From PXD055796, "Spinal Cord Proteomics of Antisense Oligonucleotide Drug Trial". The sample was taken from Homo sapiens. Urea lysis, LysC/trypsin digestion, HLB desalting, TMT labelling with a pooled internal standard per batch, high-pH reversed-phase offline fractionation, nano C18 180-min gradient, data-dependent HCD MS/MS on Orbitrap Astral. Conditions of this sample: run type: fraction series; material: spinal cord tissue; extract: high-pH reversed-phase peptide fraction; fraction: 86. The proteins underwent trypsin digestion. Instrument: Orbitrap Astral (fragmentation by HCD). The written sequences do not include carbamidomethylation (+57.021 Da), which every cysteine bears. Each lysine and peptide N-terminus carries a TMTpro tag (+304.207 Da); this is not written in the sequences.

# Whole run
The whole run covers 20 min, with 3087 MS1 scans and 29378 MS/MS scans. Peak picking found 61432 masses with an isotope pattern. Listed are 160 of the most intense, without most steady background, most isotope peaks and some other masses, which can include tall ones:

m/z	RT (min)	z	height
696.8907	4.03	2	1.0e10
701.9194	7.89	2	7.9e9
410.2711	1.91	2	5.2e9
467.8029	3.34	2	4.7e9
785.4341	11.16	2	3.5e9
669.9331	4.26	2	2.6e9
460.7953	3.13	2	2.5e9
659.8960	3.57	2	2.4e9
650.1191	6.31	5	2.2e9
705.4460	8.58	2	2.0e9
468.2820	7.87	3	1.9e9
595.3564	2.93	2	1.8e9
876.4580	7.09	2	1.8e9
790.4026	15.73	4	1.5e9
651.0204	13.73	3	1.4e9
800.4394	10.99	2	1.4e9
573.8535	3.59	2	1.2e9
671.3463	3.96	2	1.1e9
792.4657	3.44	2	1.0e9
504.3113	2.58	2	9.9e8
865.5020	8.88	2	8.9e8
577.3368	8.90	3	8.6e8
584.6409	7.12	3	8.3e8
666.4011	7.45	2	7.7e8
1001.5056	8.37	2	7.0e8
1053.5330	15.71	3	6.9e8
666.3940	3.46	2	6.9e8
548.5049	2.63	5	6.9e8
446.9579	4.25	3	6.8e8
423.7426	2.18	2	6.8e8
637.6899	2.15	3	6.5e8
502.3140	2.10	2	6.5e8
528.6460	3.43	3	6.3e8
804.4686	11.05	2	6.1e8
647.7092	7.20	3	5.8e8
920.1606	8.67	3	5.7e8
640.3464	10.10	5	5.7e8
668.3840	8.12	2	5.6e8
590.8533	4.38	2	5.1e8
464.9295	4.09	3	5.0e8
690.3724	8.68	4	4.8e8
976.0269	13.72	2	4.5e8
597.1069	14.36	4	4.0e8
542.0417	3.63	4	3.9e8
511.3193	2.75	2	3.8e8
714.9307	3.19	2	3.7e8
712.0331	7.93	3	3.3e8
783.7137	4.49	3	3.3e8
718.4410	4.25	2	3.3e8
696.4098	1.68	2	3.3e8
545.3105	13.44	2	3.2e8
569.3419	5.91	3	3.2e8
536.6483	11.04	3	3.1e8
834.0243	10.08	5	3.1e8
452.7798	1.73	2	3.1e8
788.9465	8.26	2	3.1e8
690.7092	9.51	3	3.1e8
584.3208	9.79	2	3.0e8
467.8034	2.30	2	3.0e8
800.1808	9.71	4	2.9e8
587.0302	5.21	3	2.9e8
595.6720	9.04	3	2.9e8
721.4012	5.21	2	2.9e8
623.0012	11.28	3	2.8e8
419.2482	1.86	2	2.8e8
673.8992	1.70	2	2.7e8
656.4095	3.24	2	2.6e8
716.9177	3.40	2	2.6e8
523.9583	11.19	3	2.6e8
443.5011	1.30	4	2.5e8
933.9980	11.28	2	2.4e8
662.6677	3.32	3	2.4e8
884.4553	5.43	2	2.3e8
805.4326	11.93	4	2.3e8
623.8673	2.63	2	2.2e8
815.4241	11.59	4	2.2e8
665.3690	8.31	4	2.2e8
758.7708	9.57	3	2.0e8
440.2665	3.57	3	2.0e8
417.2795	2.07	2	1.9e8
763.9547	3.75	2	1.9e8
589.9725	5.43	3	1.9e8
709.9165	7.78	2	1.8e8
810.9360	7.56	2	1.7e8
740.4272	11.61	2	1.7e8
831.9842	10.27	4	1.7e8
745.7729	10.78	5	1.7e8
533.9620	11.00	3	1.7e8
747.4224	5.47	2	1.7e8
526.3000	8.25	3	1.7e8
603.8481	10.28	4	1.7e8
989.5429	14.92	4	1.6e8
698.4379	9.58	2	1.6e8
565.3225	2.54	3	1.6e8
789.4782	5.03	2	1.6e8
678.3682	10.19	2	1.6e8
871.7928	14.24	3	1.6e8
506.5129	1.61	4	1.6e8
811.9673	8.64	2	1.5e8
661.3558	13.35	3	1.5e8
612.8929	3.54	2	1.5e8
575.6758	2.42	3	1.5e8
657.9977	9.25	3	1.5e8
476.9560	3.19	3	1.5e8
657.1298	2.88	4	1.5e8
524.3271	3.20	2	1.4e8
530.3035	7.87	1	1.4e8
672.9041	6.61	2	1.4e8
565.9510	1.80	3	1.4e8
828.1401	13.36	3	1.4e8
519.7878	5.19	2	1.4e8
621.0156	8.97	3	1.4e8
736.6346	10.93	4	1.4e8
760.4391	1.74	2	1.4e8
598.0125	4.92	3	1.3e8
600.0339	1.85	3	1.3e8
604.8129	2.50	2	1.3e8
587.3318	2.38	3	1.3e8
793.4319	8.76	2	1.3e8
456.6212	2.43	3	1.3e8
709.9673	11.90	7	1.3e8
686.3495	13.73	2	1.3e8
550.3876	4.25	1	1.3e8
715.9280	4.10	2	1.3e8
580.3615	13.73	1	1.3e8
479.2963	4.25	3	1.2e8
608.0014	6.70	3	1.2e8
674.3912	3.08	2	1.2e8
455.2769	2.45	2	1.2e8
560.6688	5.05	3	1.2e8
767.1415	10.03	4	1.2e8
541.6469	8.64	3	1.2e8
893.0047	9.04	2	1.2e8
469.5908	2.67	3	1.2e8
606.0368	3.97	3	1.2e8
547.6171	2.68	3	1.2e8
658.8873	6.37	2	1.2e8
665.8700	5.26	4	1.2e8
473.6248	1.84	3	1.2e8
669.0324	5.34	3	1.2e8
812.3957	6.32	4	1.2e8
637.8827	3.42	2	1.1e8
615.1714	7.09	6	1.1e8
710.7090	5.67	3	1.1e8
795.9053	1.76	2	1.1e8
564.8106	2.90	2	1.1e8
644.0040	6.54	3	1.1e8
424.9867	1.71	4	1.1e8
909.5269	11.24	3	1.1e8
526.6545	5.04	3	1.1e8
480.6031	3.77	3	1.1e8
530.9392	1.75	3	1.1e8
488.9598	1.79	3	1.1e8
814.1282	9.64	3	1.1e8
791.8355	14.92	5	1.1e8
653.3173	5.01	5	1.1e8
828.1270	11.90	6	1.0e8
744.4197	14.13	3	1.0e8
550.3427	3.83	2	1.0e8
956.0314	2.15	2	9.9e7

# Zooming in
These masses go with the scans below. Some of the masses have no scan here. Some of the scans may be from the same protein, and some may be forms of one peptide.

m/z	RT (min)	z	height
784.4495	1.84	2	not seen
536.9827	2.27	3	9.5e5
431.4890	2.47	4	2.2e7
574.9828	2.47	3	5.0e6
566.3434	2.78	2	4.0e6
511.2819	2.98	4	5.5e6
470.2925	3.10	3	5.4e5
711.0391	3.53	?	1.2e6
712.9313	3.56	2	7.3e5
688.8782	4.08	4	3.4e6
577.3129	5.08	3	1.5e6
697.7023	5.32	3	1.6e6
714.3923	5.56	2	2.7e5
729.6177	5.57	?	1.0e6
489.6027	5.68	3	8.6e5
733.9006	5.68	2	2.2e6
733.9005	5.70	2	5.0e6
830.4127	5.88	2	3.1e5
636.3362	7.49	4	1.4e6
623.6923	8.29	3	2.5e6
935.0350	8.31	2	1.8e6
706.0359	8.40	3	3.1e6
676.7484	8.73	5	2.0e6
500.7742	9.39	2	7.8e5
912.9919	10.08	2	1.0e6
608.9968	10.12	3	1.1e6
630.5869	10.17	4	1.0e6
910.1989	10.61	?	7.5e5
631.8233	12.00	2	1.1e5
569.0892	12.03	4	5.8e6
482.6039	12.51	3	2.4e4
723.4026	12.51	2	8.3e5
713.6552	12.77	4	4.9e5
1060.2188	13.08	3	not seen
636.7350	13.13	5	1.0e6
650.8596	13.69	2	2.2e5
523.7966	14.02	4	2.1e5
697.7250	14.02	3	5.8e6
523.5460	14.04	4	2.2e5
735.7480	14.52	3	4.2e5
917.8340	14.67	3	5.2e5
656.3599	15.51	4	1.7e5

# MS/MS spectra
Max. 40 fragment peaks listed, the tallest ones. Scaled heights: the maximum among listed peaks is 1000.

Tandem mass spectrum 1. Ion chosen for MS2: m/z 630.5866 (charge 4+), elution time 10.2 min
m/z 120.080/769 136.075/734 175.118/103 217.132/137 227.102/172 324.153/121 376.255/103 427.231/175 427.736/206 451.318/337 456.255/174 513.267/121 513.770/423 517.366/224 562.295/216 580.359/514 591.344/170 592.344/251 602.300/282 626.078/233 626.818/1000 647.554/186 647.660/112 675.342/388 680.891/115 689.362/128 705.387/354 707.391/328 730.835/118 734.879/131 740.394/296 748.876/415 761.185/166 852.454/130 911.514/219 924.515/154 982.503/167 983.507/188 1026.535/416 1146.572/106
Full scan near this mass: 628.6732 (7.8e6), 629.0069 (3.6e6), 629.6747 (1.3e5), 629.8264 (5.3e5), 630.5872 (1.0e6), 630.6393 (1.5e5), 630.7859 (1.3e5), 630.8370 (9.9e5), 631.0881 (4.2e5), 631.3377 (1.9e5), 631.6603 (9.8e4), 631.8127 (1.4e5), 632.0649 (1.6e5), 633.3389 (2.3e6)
Interpretation: CHPLVDPEPFVALCEK, 99%
Fragment ions: 626.818 is b8 2+; 120.080 is imm. F; 580.359 is y2; 513.770 is b6 2+; 1026.535 is b6; 748.876 is b10 2+; 675.342 is b9 2+; 451.318 is y1; 740.394 is y3; 602.300 is b2; 626.078 is precursor-H2O 4+; 911.514 is b5; 562.295 is b7 2+; 456.255 is b5 2+; 227.102 is internal-PE; 924.515 is y5; 324.153 is internal-PEP

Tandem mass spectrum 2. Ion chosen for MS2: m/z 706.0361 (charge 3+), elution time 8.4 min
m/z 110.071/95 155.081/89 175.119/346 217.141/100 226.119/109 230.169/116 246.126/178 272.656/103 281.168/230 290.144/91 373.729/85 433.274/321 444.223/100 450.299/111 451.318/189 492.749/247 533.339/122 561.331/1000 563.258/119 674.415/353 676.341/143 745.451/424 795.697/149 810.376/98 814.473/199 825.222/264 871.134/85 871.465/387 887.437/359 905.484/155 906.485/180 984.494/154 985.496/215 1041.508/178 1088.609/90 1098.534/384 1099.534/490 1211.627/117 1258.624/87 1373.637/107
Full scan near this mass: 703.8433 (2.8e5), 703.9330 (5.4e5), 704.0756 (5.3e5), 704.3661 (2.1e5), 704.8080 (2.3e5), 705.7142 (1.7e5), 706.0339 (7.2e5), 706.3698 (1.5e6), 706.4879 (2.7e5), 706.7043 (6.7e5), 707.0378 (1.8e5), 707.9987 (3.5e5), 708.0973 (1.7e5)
Interpretation: QQIACIGGPPNICLDR, 99%
Fragment ions: 561.331 is b2; 1099.534 is y10 M+1; 745.451 is b4; 1098.534 is y10; 887.437 is y7; 674.415 is b3; 175.119 is y1; 433.274 is b1; 492.749 is y8 2+; 1041.508 is y9; 905.484 is b5; 984.494 is y8; 676.341 is y5; 533.339 is a2; 563.258 is y4; 1211.627 is y11; 444.223 is y7 2+; 290.144 is y2; 155.081 is internal-GP

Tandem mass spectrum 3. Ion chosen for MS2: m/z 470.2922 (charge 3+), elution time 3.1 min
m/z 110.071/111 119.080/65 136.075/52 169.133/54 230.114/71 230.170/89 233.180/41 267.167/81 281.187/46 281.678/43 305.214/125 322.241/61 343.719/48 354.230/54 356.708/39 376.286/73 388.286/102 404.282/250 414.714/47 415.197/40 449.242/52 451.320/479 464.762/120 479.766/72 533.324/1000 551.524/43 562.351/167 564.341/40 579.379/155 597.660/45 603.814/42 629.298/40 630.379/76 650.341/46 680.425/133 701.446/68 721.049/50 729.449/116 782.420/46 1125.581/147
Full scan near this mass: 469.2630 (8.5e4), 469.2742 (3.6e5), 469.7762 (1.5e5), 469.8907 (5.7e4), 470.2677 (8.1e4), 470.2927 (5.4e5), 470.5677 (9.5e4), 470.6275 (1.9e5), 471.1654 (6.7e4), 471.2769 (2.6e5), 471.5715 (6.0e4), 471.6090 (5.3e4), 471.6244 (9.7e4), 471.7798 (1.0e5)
Interpretation: VEPVTQK, 99%
Fragment ions: 533.324 is b2; 451.320 is y1; 404.282 is b1; 562.351 is y2-NH3; 579.379 is y2; 680.425 is y3; 305.214 is cleaved tag; 729.449 is b4; 630.379 is b3; 376.286 is a1; 230.114 is internal-TQ; 281.678 is y2-NH3 2+

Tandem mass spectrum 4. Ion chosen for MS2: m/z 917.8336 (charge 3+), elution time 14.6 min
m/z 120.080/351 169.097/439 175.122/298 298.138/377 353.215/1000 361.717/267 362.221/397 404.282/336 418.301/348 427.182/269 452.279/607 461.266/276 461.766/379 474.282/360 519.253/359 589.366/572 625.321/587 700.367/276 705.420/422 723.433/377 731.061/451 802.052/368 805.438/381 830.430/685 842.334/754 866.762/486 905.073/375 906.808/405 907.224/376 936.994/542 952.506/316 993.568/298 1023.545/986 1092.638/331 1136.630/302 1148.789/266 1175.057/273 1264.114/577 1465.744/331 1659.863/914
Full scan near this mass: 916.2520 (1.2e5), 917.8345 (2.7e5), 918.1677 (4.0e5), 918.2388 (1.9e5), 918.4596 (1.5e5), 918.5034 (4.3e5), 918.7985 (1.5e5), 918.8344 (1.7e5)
Interpretation: FVATQAAVPPAEELAFTDSLITR, 99%
Fragment ions: 1023.545 is y9; 1659.863 is y15; 830.430 is y15 2+; 452.279 is b1; 589.366 is y5; 169.097 is internal-PA; 705.420 is b4-H2O; 805.438 is y7; 298.138 is internal-PAE; 723.433 is b4; 120.080 is imm. F; 1092.638 is b8; 1465.744 is y13; 952.506 is y8; 1136.630 is y10; 993.568 is b7; 175.122 is y1; 427.182 is internal-PAEE

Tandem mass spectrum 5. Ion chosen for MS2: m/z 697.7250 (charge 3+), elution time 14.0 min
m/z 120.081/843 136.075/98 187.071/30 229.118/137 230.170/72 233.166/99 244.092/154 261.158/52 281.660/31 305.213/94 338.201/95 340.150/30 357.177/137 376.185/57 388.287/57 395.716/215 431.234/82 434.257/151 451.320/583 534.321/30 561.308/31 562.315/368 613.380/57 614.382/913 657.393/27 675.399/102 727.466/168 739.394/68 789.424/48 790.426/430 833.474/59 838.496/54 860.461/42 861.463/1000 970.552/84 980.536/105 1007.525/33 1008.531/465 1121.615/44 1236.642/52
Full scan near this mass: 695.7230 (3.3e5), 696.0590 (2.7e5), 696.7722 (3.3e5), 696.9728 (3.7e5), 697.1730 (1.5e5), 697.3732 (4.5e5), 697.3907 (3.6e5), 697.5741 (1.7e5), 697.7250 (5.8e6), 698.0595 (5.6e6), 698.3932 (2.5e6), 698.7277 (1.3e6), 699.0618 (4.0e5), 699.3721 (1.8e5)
Interpretation: EQLDAFIDQLYK, 99%
Fragment ions: 861.463 is b5; 614.382 is y2; 120.081 is imm. F; 451.320 is y1; 1008.531 is b6; 790.426 is b4; 562.315 is b2; 727.466 is y3; 244.092 is internal-DQ; 434.257 is b1; 229.118 is internal-LD; 357.177 is internal-QLD; 980.536 is a6; 675.399 is b3; 233.166 is internal-FI-CO; 136.075 is imm. Y; 305.213 is cleaved tag; 970.552 is y5; 376.185 is internal-FID; 838.496 is y4-NH3; 261.158 is internal-FI; 1236.642 is b8; 1121.615 is b7; 534.321 is a2; 187.071 is internal-DA; 657.393 is b3-H2O

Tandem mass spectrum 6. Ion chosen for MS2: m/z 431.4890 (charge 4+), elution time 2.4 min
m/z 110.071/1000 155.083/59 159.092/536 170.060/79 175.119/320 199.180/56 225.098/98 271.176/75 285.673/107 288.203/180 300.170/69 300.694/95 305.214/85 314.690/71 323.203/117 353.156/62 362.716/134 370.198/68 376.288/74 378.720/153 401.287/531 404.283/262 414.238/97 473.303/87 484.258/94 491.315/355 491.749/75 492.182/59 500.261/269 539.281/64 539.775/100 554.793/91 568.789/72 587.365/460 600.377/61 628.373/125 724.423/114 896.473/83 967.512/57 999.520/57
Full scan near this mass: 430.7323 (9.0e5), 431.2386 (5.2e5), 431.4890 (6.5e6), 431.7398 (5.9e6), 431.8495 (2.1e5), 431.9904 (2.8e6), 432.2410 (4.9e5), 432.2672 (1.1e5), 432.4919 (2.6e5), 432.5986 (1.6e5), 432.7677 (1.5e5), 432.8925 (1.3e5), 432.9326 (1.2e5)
Interpretation: VSHQAGDHWLIR, 99%
Fragment ions: 110.071 is imm. H; 159.092 is imm. W; 401.287 is y3; 587.365 is y4; 491.315 is b2; 175.119 is y1; 500.261 is b7 2+; 404.283 is b1; 288.203 is y2; 378.720 is b4 2+; 362.716 is y5 2+; 628.373 is b3; 724.423 is y5; 285.673 is y4-NH3 2+; 539.775 is y9-NH3 2+; 225.098 is internal-SH; 414.238 is b5 2+; 484.258 is y8 2+; 473.303 is b2-H2O; 305.214 is cleaved tag; 896.473 is y7; 491.749 is b7-NH3 2+; 271.176 is y2-NH3; 376.288 is a1; 568.789 is b8 2+; 314.690 is b3 2+; 300.170 is internal-WL; 539.281 is y9-H2O 2+; 353.156 is internal-SHQ; 600.377 is a3; 967.512 is y8; 999.520 is b7

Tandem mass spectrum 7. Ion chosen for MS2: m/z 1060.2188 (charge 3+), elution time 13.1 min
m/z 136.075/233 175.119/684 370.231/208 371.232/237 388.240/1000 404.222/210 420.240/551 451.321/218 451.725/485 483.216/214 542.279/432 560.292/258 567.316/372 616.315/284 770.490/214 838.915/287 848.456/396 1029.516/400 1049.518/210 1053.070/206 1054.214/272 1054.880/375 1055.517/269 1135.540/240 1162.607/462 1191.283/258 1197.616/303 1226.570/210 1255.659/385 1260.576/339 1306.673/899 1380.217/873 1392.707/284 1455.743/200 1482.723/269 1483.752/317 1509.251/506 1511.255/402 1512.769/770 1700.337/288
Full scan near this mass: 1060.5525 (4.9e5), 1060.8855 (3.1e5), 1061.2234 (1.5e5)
Interpretation: DFPGAAGEISAYGPGLVSIAVVQDGDGRR, 90%
Fragment ions: 388.240 is y3; 1306.673 is y27 2+; 1380.217 is y28 2+; 175.119 is y1; 420.240 is b1; 451.725 is y8 2+; 1162.607 is b9; 542.279 is y5-H2O; 848.456 is y17 2+; 567.316 is b2; 1483.752 is b12; 1054.214 is precursor-H2O 3+; 1055.517 is y10-NH3; 560.292 is y5; 136.075 is imm. Y; 483.216 is internal-PGAAGE; 1049.518 is b8; 370.231 is y3-H2O; 1455.743 is a12

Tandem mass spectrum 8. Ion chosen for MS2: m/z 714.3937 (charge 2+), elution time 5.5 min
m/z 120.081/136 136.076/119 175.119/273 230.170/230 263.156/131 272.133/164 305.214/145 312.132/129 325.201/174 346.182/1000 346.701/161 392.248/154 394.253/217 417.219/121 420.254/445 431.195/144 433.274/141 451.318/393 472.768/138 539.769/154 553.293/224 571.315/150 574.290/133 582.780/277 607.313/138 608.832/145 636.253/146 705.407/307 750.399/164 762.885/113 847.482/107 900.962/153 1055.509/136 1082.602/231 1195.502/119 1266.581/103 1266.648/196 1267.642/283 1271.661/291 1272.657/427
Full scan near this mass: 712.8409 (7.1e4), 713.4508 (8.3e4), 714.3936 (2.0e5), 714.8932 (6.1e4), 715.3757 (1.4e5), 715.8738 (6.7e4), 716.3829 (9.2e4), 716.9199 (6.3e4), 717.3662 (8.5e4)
Interpretation: no peptide assigned

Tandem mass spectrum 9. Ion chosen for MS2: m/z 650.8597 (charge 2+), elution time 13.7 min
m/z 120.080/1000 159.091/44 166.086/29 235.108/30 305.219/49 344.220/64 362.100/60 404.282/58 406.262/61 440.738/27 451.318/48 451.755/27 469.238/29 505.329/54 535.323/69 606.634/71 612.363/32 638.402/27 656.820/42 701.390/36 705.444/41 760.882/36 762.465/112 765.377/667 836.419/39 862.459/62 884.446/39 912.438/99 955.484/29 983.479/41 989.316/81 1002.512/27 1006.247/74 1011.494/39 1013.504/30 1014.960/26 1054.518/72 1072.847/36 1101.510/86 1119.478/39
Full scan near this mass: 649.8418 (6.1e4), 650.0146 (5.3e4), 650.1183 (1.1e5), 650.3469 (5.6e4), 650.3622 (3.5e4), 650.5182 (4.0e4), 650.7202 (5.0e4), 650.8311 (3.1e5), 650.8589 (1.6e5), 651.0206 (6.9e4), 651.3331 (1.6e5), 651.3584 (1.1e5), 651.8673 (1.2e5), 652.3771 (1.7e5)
Interpretation: TVVTGIEMF, 60% / none of these, 40%
Fragment ions: 120.080 is imm. F; 762.465 is b5; 406.262 is b1; 505.329 is b2; 705.444 is b4; 166.086 is y1

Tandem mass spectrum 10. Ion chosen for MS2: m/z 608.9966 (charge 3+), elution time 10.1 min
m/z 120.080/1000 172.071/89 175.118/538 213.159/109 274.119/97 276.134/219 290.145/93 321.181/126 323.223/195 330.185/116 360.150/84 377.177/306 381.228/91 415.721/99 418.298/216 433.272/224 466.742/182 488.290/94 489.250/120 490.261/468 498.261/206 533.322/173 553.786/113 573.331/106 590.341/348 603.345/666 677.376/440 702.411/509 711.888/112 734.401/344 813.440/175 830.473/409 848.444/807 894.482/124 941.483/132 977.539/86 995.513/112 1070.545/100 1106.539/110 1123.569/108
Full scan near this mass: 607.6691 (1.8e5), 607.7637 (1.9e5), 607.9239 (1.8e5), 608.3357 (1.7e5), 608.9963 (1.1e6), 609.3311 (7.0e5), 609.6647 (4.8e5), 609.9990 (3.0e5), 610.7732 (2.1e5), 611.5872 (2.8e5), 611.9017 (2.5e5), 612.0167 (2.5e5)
Interpretation: IDGSGNFQVLLSDR, 99%
Fragment ions: 120.080 is imm. F; 848.444 is b6; 603.345 is y5; 175.118 is y1; 702.411 is y6; 490.261 is y4; 677.376 is b4; 830.473 is y7; 590.341 is b3; 734.401 is b5; 377.177 is y3; 276.134 is internal-FQ; 418.298 is b1; 813.440 is y7-NH3; 533.322 is b2; 995.513 is b7; 1106.539 is b8-NH3; 213.159 is internal-VL; 1123.569 is b8; 290.145 is y2; 172.071 is internal-GN; 977.539 is y8; 360.150 is y3-NH3

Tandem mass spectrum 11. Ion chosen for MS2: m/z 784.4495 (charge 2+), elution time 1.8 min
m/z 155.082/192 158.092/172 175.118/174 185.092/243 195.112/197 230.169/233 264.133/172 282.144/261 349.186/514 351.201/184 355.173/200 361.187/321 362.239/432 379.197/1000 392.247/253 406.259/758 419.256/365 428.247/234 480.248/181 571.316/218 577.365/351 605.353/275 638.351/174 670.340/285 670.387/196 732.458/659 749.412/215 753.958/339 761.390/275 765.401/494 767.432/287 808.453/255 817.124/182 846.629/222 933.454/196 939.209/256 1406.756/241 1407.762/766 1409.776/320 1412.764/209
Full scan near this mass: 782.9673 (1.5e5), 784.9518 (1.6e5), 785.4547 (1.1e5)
Interpretation: NSVGSSPPSK, 90%
Fragment ions: 732.458 is y4; 419.256 is b1; 577.365 is a3; 605.353 is b3; 749.412 is b5

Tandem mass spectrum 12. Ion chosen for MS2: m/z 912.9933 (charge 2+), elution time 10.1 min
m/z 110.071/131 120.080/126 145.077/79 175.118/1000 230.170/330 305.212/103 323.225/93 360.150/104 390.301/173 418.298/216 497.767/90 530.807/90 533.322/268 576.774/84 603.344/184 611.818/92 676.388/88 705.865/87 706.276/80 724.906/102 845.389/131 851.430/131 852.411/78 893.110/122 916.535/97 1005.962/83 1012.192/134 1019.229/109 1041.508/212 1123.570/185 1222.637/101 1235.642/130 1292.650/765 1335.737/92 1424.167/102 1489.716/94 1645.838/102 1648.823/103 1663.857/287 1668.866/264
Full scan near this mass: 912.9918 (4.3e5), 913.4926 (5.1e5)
Same neutral mass as scan 10, in a different charge state and at about the same time. The peaks in common include scan 10's b1, b2, b8, y1 and y5.
Interpretation: IDGSGNFQVLLSDR, 99%
Fragment ions: 175.118 is y1; 1292.650 is y12; 533.322 is b2; 418.298 is b1; 1123.570 is b8; 603.344 is y5; 390.301 is a1; 1235.642 is y11; 120.080 is imm. F; 360.150 is y3-NH3; 305.212 is cleaved tag; 1222.637 is b9; 1335.737 is b10

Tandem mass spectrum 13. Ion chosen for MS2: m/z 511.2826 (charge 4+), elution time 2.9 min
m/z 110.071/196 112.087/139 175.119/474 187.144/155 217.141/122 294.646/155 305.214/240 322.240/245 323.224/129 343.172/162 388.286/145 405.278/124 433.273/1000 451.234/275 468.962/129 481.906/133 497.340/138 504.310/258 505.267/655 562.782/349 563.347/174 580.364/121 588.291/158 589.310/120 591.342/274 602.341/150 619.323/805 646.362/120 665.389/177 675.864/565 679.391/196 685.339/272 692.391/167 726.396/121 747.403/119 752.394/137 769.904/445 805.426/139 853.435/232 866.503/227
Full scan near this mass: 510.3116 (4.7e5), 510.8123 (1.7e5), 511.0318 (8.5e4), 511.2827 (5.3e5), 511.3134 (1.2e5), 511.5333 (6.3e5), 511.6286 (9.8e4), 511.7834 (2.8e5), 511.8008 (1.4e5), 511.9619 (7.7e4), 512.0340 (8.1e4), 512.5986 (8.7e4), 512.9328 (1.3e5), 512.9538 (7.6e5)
Interpretation: QASTLIDRPAPHFER, 99%
Fragment ions: 433.273 is b1; 619.323 is y10 2+; 505.267 is y8 2+; 675.864 is y11 2+; 175.119 is y1; 769.904 is y13 2+; 562.782 is y9 2+; 451.234 is y3; 591.342 is b3; 685.339 is y5; 504.310 is b2; 305.214 is cleaved tag; 853.435 is y7; 110.071 is imm. H; 679.391 is b10 2+; 563.347 is a3; 692.391 is b4; 343.172 is y5 2+; 588.291 is y4; 294.646 is y4 2+; 112.087 is imm. R-NH3; 805.426 is y14 2+; 405.278 is a1; 726.396 is y12 2+

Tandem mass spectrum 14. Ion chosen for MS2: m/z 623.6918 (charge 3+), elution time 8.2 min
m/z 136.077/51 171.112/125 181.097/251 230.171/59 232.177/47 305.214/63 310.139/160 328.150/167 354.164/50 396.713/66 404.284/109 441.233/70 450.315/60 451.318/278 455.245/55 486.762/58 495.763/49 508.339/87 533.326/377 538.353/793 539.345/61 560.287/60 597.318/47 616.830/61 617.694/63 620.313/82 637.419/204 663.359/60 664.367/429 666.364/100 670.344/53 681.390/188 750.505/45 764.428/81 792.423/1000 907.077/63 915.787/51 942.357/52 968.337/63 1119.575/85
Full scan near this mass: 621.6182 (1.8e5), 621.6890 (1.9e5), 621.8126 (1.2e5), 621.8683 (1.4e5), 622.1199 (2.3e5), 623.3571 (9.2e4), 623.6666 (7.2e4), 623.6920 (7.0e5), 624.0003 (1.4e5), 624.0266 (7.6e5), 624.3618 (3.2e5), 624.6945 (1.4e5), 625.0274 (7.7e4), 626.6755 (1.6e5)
Interpretation: VEMQPTELVSK, 99%
Fragment ions: 792.423 is b4; 538.353 is y2; 664.367 is b3; 533.326 is b2; 451.318 is y1; 637.419 is y3; 328.150 is internal-PTE; 310.139 is internal-PTE-H2O; 404.284 is b1; 1119.575 is b7; 764.428 is a4; 441.233 is internal-PTEL; 617.694 is precursor-H2O 3+; 305.214 is cleaved tag; 750.505 is y4

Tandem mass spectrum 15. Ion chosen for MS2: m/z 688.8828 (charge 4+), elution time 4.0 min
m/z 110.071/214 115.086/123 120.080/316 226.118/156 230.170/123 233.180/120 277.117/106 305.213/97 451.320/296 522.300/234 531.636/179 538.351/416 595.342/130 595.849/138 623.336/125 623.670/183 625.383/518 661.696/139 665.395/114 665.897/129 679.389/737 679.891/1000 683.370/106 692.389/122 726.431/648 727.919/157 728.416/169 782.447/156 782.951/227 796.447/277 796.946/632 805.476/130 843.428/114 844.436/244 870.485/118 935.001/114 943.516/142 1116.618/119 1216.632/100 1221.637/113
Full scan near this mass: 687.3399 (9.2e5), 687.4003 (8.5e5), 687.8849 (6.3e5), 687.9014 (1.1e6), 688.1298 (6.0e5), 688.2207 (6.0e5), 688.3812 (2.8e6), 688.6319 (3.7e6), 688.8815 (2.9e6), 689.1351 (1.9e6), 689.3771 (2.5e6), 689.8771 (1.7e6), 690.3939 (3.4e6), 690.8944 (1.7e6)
Interpretation: QASTLIDRPAPHFERTSSK at M+3, 85% / none of these, 15%
Fragment ions: 679.891 is b10 2+ M+1; 679.389 is b10 2+; 726.431 is y4; 796.946 is b12 2+ M+1; 625.383 is y3; 538.351 is y2; 120.080 is imm. F; 451.320 is y1; 796.447 is b12 2+; 110.071 is imm. H; 623.670 is b14 3+ M+1; 728.416 is b11 2+ M+1; 727.919 is b11 2+; 595.849 is b8 2+ M+1; 805.476 is b5; 595.342 is b8 2+; 623.336 is b14 3+; 692.389 is b4; 277.117 is internal-FE; 305.213 is cleaved tag

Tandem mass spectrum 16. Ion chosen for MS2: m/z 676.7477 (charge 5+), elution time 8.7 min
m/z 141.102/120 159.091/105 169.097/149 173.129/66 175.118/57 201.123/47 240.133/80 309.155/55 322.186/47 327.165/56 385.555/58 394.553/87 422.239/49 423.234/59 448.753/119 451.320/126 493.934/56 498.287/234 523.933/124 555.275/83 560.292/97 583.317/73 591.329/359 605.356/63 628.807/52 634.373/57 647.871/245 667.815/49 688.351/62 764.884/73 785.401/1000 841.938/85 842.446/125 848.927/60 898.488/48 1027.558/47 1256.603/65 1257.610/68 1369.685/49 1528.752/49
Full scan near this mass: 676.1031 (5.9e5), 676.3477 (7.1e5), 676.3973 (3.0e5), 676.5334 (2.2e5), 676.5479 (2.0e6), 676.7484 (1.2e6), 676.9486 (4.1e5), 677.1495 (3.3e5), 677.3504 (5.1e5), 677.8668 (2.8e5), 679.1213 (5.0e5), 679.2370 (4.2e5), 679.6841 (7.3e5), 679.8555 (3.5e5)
Interpretation: NRPSHVWLCDLPAASLN[Deamidated]DQLPQHTFR at M+2, 55% / NRPSHVWLCDLPAASLNDQ[Deamidated]LPQHTFR at M+2, 30%
Fragment ions (first sequence): 785.401 is y6; 591.329 is b7 2+; 647.871 is b8 2+; 498.287 is b6 2+; 169.097 is internal-PA; 842.446 is b11 2+ M+1; 523.933 is b10 3+; 141.102 is internal-PA-CO; 448.753 is b5 2+; 159.091 is imm. W; 560.292 is y4; 394.553 is b7 3+; 841.938 is b11 2+; 555.275 is internal-PAASLN[Deamidated]; 240.133 is internal-PAA; 1257.610 is y10 M+1; 173.129 is internal-SL-CO; 1256.603 is y10; 688.351 is y5; 423.234 is y3; 175.118 is y1; 327.165 is internal-PAAS; 628.807 is y10 2+; 1369.685 is y11; 1528.752 is b24 2+; 898.488 is y7; 201.123 is internal-SL; 322.186 is y2

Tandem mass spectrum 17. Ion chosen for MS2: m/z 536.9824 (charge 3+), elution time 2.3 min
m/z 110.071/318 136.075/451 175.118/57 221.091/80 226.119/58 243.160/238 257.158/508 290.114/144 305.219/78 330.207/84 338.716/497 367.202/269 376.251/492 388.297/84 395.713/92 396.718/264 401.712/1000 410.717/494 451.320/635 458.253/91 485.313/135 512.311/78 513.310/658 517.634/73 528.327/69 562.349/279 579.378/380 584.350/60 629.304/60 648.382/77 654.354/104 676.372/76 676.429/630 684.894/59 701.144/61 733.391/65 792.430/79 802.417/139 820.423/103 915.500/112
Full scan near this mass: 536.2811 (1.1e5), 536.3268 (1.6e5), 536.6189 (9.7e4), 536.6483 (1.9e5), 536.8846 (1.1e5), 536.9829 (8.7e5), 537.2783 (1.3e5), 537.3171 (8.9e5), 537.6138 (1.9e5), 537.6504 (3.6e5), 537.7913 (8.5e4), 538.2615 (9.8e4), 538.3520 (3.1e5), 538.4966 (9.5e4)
Interpretation: unknown

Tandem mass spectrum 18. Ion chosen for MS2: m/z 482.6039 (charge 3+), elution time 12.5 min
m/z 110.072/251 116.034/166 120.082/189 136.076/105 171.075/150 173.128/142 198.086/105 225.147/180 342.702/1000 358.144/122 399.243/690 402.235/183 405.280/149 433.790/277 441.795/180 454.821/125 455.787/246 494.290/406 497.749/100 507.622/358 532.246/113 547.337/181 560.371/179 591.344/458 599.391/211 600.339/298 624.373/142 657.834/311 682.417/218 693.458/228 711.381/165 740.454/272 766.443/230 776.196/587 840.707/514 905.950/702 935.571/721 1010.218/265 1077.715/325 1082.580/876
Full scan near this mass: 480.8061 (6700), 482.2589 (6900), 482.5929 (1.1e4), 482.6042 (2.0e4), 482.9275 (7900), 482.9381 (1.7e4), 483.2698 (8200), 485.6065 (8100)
Interpretation: ELHLLMASLD, 95%
Fragment ions: 342.702 is b3 2+; 399.243 is b4 2+; 600.339 is b8 2+; 110.072 is imm. H; 455.787 is b5 2+; 547.337 is b2; 116.034 is y1-H2O

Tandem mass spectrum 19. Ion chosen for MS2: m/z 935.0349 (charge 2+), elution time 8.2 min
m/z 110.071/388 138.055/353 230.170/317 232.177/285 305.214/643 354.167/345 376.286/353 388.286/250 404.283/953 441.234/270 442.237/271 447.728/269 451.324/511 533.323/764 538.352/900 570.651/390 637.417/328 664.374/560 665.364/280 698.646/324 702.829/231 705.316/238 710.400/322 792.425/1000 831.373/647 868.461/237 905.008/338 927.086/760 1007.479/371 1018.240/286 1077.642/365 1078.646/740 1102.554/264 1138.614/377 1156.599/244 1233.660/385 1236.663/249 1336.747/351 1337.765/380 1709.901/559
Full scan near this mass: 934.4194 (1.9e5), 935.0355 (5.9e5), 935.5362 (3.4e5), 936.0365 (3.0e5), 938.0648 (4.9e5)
The same neutral mass as scan 14, in a different charge state and at about the same time. The peaks in common include scan 14's b1, b2, b3, b4, y1, y2 and y3.
Interpretation: VEMQPTELVSK, 99%
Fragment ions: 792.425 is b4; 404.283 is b1; 538.352 is y2; 533.323 is b2; 305.214 is cleaved tag; 664.374 is b3; 451.324 is y1; 1077.642 is y7; 376.286 is a1; 1336.747 is y9; 637.417 is y3; 441.234 is internal-PTEL; 1102.554 is b7-NH3

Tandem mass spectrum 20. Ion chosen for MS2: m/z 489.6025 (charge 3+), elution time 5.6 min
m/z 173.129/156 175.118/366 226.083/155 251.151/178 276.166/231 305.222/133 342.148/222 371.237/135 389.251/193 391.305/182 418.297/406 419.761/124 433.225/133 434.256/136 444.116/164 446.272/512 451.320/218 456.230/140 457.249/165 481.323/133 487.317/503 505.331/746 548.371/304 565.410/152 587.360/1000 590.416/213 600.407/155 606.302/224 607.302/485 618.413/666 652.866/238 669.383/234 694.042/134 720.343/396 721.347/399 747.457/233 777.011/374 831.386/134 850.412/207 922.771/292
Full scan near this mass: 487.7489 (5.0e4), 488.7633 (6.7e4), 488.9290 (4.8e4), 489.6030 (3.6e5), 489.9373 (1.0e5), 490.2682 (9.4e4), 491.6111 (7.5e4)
Interpretation: LSLENCGLTR, 99%
Fragment ions: 505.331 is b2; 618.413 is b3; 446.272 is y4; 487.317 is b2-H2O; 418.297 is b1; 720.343 is y6; 175.118 is y1; 747.457 is b4; 276.166 is y2; 606.302 is y5; 590.416 is a3; 389.251 is y3; 600.407 is b3-H2O; 371.237 is y3-H2O; 831.386 is y7-H2O

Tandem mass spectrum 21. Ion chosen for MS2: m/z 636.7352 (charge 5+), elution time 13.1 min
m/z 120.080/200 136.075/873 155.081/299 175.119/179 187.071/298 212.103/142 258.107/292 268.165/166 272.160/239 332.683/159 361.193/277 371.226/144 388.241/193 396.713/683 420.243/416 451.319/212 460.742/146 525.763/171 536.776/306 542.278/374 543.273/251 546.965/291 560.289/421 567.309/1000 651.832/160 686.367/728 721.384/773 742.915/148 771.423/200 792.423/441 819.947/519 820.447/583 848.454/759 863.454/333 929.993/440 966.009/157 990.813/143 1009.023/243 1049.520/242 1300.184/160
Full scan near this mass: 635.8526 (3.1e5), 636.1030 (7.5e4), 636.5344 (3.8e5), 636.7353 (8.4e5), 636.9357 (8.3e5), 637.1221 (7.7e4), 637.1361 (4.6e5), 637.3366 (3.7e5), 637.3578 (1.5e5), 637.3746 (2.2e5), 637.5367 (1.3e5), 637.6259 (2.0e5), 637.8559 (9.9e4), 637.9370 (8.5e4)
Interpretation: DFPGAAGEISAYGPGLVSIAVVQDGDGRR at M+1, 99%
Fragment ions: 567.309 is b2; 136.075 is imm. Y; 721.384 is b4; 848.454 is y17 2+; 686.367 is y13 2+; 820.447 is y16 2+ M+1; 819.947 is y16 2+; 792.423 is b5; 929.993 is y18 2+; 560.289 is y5; 420.243 is b1; 542.278 is y5-H2O; 863.454 is b6; 536.776 is y10 2+; 155.081 is internal-PG; 187.071 is internal-GE; 258.107 is internal-AGE; 546.965 is y16 3+; 1009.023 is y20 2+; 1049.520 is b8; 272.160 is internal-ISA; 771.423 is y15 2+; 120.080 is imm. F; 388.241 is y3; 175.119 is y1; 268.165 is internal-PGL; 742.915 is y14 2+; 371.226 is internal-VSIA; 212.103 is internal-GPG

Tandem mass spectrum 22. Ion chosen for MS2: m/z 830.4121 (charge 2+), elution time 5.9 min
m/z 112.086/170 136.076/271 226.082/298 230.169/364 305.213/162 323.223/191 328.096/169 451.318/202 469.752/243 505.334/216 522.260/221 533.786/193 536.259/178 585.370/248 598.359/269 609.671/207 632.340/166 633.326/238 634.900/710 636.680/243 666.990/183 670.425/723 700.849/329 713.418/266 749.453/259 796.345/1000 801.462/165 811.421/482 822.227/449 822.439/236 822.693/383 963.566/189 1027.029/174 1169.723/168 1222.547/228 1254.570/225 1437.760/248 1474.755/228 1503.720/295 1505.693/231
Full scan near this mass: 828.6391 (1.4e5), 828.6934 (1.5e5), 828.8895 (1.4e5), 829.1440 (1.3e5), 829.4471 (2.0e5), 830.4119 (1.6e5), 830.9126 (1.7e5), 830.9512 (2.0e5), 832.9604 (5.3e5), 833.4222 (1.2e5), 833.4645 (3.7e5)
Interpretation: TVMIDVCTTCR, 99%
Fragment ions: 796.345 is y6; 749.453 is b4; 1254.570 is y10; 505.334 is b2; 963.566 is b6; 112.086 is imm. R-NH3; 305.213 is cleaved tag

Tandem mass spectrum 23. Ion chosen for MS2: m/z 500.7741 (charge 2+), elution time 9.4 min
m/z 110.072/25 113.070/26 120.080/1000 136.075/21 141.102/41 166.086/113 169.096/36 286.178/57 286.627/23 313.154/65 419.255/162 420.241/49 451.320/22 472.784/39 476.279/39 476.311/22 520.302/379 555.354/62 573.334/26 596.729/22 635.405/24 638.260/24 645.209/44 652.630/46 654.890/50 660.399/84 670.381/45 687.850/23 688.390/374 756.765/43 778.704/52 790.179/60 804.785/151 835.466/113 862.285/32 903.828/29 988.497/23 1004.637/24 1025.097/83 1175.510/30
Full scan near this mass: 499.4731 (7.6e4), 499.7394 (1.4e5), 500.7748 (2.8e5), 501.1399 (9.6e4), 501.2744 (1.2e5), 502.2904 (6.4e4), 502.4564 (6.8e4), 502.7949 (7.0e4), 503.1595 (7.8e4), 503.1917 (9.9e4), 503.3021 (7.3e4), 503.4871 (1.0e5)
Interpretation: no confident match

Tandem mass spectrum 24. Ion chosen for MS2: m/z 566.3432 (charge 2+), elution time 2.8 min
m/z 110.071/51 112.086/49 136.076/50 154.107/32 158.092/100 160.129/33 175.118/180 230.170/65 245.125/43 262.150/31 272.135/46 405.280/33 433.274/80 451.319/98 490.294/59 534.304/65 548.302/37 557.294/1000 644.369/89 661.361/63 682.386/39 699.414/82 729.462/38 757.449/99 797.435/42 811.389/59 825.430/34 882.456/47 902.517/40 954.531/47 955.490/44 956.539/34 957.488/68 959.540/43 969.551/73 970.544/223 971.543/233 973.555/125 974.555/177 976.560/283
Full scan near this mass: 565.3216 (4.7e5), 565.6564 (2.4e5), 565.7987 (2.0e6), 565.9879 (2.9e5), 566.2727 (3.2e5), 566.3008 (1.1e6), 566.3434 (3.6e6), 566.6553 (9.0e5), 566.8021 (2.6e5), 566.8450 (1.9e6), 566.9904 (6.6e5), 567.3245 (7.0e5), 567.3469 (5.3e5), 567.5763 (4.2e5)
Interpretation: QGPGLLSR, 99%
Fragment ions: 175.118 is y1; 158.092 is y1-NH3; 757.449 is b5; 644.369 is b4; 699.414 is y7; 433.274 is b1; 490.294 is b2; 112.086 is imm. R-NH3; 245.125 is y2-NH3; 682.386 is y7-NH3; 729.462 is a5; 405.280 is a1; 262.150 is y2

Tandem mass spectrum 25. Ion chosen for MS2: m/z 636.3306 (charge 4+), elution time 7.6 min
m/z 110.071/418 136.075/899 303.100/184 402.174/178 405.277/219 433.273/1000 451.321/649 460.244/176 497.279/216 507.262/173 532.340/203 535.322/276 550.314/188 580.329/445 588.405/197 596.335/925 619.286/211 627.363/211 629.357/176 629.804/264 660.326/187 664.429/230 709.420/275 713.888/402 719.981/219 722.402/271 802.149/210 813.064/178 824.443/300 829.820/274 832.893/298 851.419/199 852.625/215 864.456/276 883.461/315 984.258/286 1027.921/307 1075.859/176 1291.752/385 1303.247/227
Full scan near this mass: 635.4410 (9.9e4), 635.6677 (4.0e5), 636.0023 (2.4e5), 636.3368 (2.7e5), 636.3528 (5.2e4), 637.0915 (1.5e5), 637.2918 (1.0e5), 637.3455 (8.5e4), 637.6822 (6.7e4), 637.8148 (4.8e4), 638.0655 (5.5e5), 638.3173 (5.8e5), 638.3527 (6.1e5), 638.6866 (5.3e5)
Interpretation: QYLDDCGNIINMHNVK, 99%
Fragment ions: 433.273 is b1; 596.335 is b2; 136.075 is imm. Y; 451.321 is y1; 580.329 is y7 2+; 110.071 is imm. H; 713.888 is y10-NH3 2+; 824.443 is b4; 709.420 is b3; 722.402 is y10 2+; 664.429 is y3; 405.277 is a1; 851.419 is y12-NH3 2+

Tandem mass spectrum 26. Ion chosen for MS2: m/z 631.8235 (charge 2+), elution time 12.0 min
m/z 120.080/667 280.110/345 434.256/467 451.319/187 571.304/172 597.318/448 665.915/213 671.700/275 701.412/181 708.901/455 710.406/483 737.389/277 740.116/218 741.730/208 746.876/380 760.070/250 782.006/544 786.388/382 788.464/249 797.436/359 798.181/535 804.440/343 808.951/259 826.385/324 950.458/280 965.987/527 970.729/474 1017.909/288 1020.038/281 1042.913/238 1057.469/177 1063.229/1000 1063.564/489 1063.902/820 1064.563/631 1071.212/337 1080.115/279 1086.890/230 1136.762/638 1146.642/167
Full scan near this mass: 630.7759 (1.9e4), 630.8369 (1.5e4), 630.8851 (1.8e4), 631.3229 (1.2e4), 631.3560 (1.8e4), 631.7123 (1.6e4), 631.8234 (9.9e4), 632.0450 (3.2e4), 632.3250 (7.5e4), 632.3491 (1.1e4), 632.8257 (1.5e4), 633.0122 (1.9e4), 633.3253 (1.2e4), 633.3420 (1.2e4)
Interpretation: unidentified

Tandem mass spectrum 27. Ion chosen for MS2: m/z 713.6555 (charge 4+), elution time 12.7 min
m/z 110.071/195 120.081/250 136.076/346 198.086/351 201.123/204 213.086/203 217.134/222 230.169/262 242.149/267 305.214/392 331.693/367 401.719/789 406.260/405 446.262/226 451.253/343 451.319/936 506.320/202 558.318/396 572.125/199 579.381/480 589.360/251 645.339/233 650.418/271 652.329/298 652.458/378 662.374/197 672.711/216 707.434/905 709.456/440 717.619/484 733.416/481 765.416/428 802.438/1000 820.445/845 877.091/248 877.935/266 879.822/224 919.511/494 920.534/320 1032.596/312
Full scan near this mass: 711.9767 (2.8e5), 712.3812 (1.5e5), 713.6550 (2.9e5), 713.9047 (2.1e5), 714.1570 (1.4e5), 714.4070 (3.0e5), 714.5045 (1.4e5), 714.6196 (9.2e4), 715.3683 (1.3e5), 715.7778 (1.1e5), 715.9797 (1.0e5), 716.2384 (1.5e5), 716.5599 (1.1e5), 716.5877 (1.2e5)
Interpretation: TQAGASVITVETVIQENVGAQK, 99%
Fragment ions: 802.438 is b6-H2O; 451.319 is y1; 707.434 is y4; 820.445 is b6; 919.511 is b7; 733.416 is b5; 579.381 is y2; 406.260 is b1; 305.214 is cleaved tag; 920.534 is y6; 1032.596 is b8; 650.418 is y3; 242.149 is internal-IQ; 201.123 is internal-TV; 506.320 is a2; 662.374 is b4

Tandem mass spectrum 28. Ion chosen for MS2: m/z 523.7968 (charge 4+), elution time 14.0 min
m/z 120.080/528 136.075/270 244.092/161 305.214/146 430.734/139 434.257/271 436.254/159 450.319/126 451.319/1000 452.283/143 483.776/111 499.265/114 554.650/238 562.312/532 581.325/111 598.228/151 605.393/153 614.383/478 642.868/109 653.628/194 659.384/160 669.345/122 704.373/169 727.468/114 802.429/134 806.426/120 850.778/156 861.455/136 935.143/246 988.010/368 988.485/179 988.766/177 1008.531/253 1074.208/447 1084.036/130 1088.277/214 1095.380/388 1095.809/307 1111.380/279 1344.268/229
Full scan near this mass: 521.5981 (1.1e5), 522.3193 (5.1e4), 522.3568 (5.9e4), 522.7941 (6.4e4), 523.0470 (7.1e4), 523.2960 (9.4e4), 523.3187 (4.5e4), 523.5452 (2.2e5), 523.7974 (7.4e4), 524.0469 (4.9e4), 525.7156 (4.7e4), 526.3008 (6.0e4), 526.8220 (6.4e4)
Interpretation: EQLDAFIDQLYK at M+1, 99%
Fragment ions: 451.319 is y1; 562.312 is b2; 120.080 is imm. F; 614.383 is y2; 434.257 is b1; 136.075 is imm. Y; 1008.531 is b6; 305.214 is cleaved tag; 861.455 is b5; 727.468 is y3

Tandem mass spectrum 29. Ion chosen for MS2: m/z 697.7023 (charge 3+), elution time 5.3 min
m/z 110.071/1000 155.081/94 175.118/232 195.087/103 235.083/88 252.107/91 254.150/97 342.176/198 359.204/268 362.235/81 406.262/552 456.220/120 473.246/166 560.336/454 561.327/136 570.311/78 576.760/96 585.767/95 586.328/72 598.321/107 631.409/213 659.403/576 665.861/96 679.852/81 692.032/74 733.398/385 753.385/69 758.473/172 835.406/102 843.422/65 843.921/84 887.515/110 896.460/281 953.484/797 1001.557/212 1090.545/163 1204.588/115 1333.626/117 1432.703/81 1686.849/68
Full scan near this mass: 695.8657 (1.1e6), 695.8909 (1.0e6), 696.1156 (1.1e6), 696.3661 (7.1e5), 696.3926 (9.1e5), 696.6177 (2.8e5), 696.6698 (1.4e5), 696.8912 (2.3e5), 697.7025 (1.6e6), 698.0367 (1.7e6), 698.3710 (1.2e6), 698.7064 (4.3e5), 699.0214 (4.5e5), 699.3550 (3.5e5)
Interpretation: TPGVVENHGYFLNPSR, 99%
Fragment ions: 110.071 is imm. H; 953.484 is y8; 659.403 is b4; 406.262 is b1; 560.336 is b3; 733.398 is y6; 896.460 is y7; 359.204 is y3; 175.118 is y1; 631.409 is a4; 1001.557 is b7; 342.176 is y3-NH3; 758.473 is b5; 473.246 is y4; 1090.545 is y9; 456.220 is y4-NH3; 1333.626 is y11; 1204.588 is y10; 887.515 is b6; 598.321 is b9 2+; 195.087 is internal-HG; 254.150 is internal-PGV; 155.081 is internal-PG; 252.107 is internal-NH; 843.921 is y15 2+ M+1; 1432.703 is y12; 679.852 is b10 2+; 692.032 is precursor-NH3 3+; 586.328 is y5; 753.385 is b11 2+; 843.422 is y15 2+

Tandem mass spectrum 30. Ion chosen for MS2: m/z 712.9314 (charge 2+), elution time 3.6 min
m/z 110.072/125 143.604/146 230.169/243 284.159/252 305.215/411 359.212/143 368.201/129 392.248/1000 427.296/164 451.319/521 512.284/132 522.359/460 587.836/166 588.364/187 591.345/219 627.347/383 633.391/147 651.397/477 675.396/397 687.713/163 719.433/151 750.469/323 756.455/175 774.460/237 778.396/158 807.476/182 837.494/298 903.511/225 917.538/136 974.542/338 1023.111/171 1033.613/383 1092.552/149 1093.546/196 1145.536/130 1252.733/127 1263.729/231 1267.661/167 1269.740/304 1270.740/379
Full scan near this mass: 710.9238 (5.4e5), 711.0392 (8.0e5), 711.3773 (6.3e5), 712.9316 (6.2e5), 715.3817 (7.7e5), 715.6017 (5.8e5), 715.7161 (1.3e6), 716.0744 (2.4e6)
Interpretation: SPVSVEAK, 99%
Fragment ions: 392.248 is b1; 451.319 is y1; 651.397 is y3; 522.359 is y2; 305.215 is cleaved tag; 675.396 is b4; 1033.613 is y7; 974.542 is b7; 750.469 is y4; 837.494 is y5; 284.159 is internal-PVS; 774.460 is b5; 903.511 is b6; 588.364 is b3; 756.455 is b5-H2O; 633.391 is y3-H2O

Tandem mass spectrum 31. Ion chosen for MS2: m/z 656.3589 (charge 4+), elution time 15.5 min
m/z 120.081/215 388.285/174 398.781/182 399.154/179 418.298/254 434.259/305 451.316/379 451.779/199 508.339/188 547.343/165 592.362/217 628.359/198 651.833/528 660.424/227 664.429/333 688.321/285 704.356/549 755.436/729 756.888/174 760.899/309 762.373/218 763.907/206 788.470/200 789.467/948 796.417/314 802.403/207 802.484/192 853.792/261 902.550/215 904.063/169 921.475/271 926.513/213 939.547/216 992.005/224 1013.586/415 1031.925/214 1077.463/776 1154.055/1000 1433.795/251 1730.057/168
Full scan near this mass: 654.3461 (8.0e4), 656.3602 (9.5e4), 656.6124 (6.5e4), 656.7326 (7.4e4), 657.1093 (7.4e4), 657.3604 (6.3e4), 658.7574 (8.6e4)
Interpretation: ELLELEALSMAVESTGTAK with a sodium ion in place of a proton (+21.982 Da) (unlocalised), 90%
Fragment ions: 789.467 is b4; 704.356 is y11 2+; 651.833 is y10-H2O 2+; 1013.586 is b6-H2O; 451.316 is y1; 796.417 is y13 2+; 760.899 is y12 2+; 434.259 is b1; 1433.795 is b10; 660.424 is b3; 902.550 is b5; 547.343 is b2

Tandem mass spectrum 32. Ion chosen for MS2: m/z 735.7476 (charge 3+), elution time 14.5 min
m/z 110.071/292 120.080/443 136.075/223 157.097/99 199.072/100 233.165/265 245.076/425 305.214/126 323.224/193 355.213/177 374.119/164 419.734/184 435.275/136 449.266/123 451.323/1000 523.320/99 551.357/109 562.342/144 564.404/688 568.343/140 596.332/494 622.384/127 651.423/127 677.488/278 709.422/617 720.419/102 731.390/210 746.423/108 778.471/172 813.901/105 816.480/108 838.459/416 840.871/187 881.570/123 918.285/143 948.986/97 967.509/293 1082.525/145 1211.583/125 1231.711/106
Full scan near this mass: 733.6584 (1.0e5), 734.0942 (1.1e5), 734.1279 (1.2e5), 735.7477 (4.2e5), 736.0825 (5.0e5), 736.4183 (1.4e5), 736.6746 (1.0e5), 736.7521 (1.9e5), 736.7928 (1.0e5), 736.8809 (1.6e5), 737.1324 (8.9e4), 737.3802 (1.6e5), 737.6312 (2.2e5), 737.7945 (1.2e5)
Interpretation: SGFIEEDELGFILK, 99%
Fragment ions: 451.323 is y1; 564.404 is y2; 709.422 is b4; 596.332 is b3; 120.080 is imm. F; 245.076 is internal-ED; 838.459 is b5; 967.509 is b6; 677.488 is y3; 374.119 is internal-EED; 1082.525 is b7; 568.343 is a3; 305.214 is cleaved tag; 1211.583 is b8; 881.570 is y5; 449.266 is b2

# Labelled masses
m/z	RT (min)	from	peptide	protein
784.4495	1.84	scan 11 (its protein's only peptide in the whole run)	NSVGSSPPSK	LIFR (rests on one peptide)
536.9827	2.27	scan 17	unknown	-
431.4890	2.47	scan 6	VSHQAGDHWLIR	MVP
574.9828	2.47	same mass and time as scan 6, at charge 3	VSHQAGDHWLIR	MVP
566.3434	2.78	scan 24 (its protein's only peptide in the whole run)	QGPGLLSR	SNX7 (rests on one peptide)
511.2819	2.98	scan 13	QASTLIDRPAPHFER	EPB41L2
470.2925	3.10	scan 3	VEPVTQK	EPB41L2
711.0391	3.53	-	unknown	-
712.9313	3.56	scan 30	SPVSVEAK	TNXB
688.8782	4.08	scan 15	QASTLIDRPAPHFERTSSK at M+3	EPB41L2
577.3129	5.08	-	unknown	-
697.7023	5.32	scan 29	TPGVVENHGYFLNPSR	UBE4A
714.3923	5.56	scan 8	unknown	-
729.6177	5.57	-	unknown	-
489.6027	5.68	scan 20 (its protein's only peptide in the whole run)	LSLENCGLTR	ITIH5 (rests on one peptide)
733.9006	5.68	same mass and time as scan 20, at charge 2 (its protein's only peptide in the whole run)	LSLENCGLTR	ITIH5 (rests on one peptide)
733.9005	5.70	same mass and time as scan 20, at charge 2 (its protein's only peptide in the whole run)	LSLENCGLTR	ITIH5 (rests on one peptide)
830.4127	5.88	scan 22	TVMIDVCTTCR	VWF
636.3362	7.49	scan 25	QYLDDCGNIINMHNVK	CDK16
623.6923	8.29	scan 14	VEMQPTELVSK	EPB41L2
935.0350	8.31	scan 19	VEMQPTELVSK	EPB41L2
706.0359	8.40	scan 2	QQIACIGGPPNICLDR	STAT3
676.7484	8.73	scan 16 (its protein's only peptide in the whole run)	NRPSHVWLCDLPAASLN[Deamidated]DQLPQHTFR at M+2 (uncertain)	RABGGTA (rests on one peptide)
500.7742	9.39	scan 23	unknown	-
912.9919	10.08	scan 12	IDGSGNFQVLLSDR	VWF
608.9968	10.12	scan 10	IDGSGNFQVLLSDR	VWF
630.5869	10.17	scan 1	CHPLVDPEPFVALCEK	VWF
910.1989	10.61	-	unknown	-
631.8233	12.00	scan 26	unknown	-
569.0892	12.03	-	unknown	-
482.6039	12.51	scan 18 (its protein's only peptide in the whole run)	ELHLLMASLD	KATNB1 (rests on one peptide)
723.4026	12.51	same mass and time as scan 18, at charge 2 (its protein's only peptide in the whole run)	ELHLLMASLD	KATNB1 (rests on one peptide)
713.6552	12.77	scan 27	TQAGASVITVETVIQENVGAQK	EPB41L2
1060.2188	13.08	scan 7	DFPGAAGEISAYGPGLVSIAVVQDGDGRR	EPB41L2
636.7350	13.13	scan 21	DFPGAAGEISAYGPGLVSIAVVQDGDGRR at M+1	EPB41L2
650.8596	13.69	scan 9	TVVTGIEMF (uncertain)	TUFM, if the peptide is right
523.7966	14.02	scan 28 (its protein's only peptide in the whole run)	EQLDAFIDQLYK at M+1	SMYD5 (rests on one peptide)
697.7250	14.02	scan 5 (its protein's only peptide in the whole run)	EQLDAFIDQLYK	SMYD5 (rests on one peptide)
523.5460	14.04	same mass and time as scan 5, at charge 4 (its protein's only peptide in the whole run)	EQLDAFIDQLYK	SMYD5 (rests on one peptide)
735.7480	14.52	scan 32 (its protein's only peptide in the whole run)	SGFIEEDELGFILK	PVALB (rests on one peptide)
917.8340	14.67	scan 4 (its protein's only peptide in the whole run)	FVATQAAVPPAEELAFTDSLITR	RABGGTA (rests on one peptide)
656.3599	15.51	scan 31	ELLELEALSMAVESTGTAK with a sodium ion in place of a proton (+21.982 Da); the site is not settled	MVP

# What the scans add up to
- Scans 1, 10, 12 and 22: 3 peptides of von Willebrand factor (VWF, P04275). These scans cover residues 140-153, 237-252 and 2594-2604 of its 2813 residues.
- Scans 3, 7, 13, 14, 15, 19, 21 and 27: 6 peptides of Band 4.1-like protein 2 (EPB41L2, O43491). These scans cover residues 161-171, 527-545, 566-594, 726-732 and 801-822 of its 1005 residues.
- Scans 4 and 16: 2 peptides of Geranylgeranyl transferase type-2 subunit alpha (RABGGTA, Q92696). These scans cover residues 151-173 and 294-319 of its 567 residues.
- Scans 6 and 31: 2 peptides of Major vault protein (MVP, Q14764). These scans cover residues 349-360 and 705-723 of its 893 residues.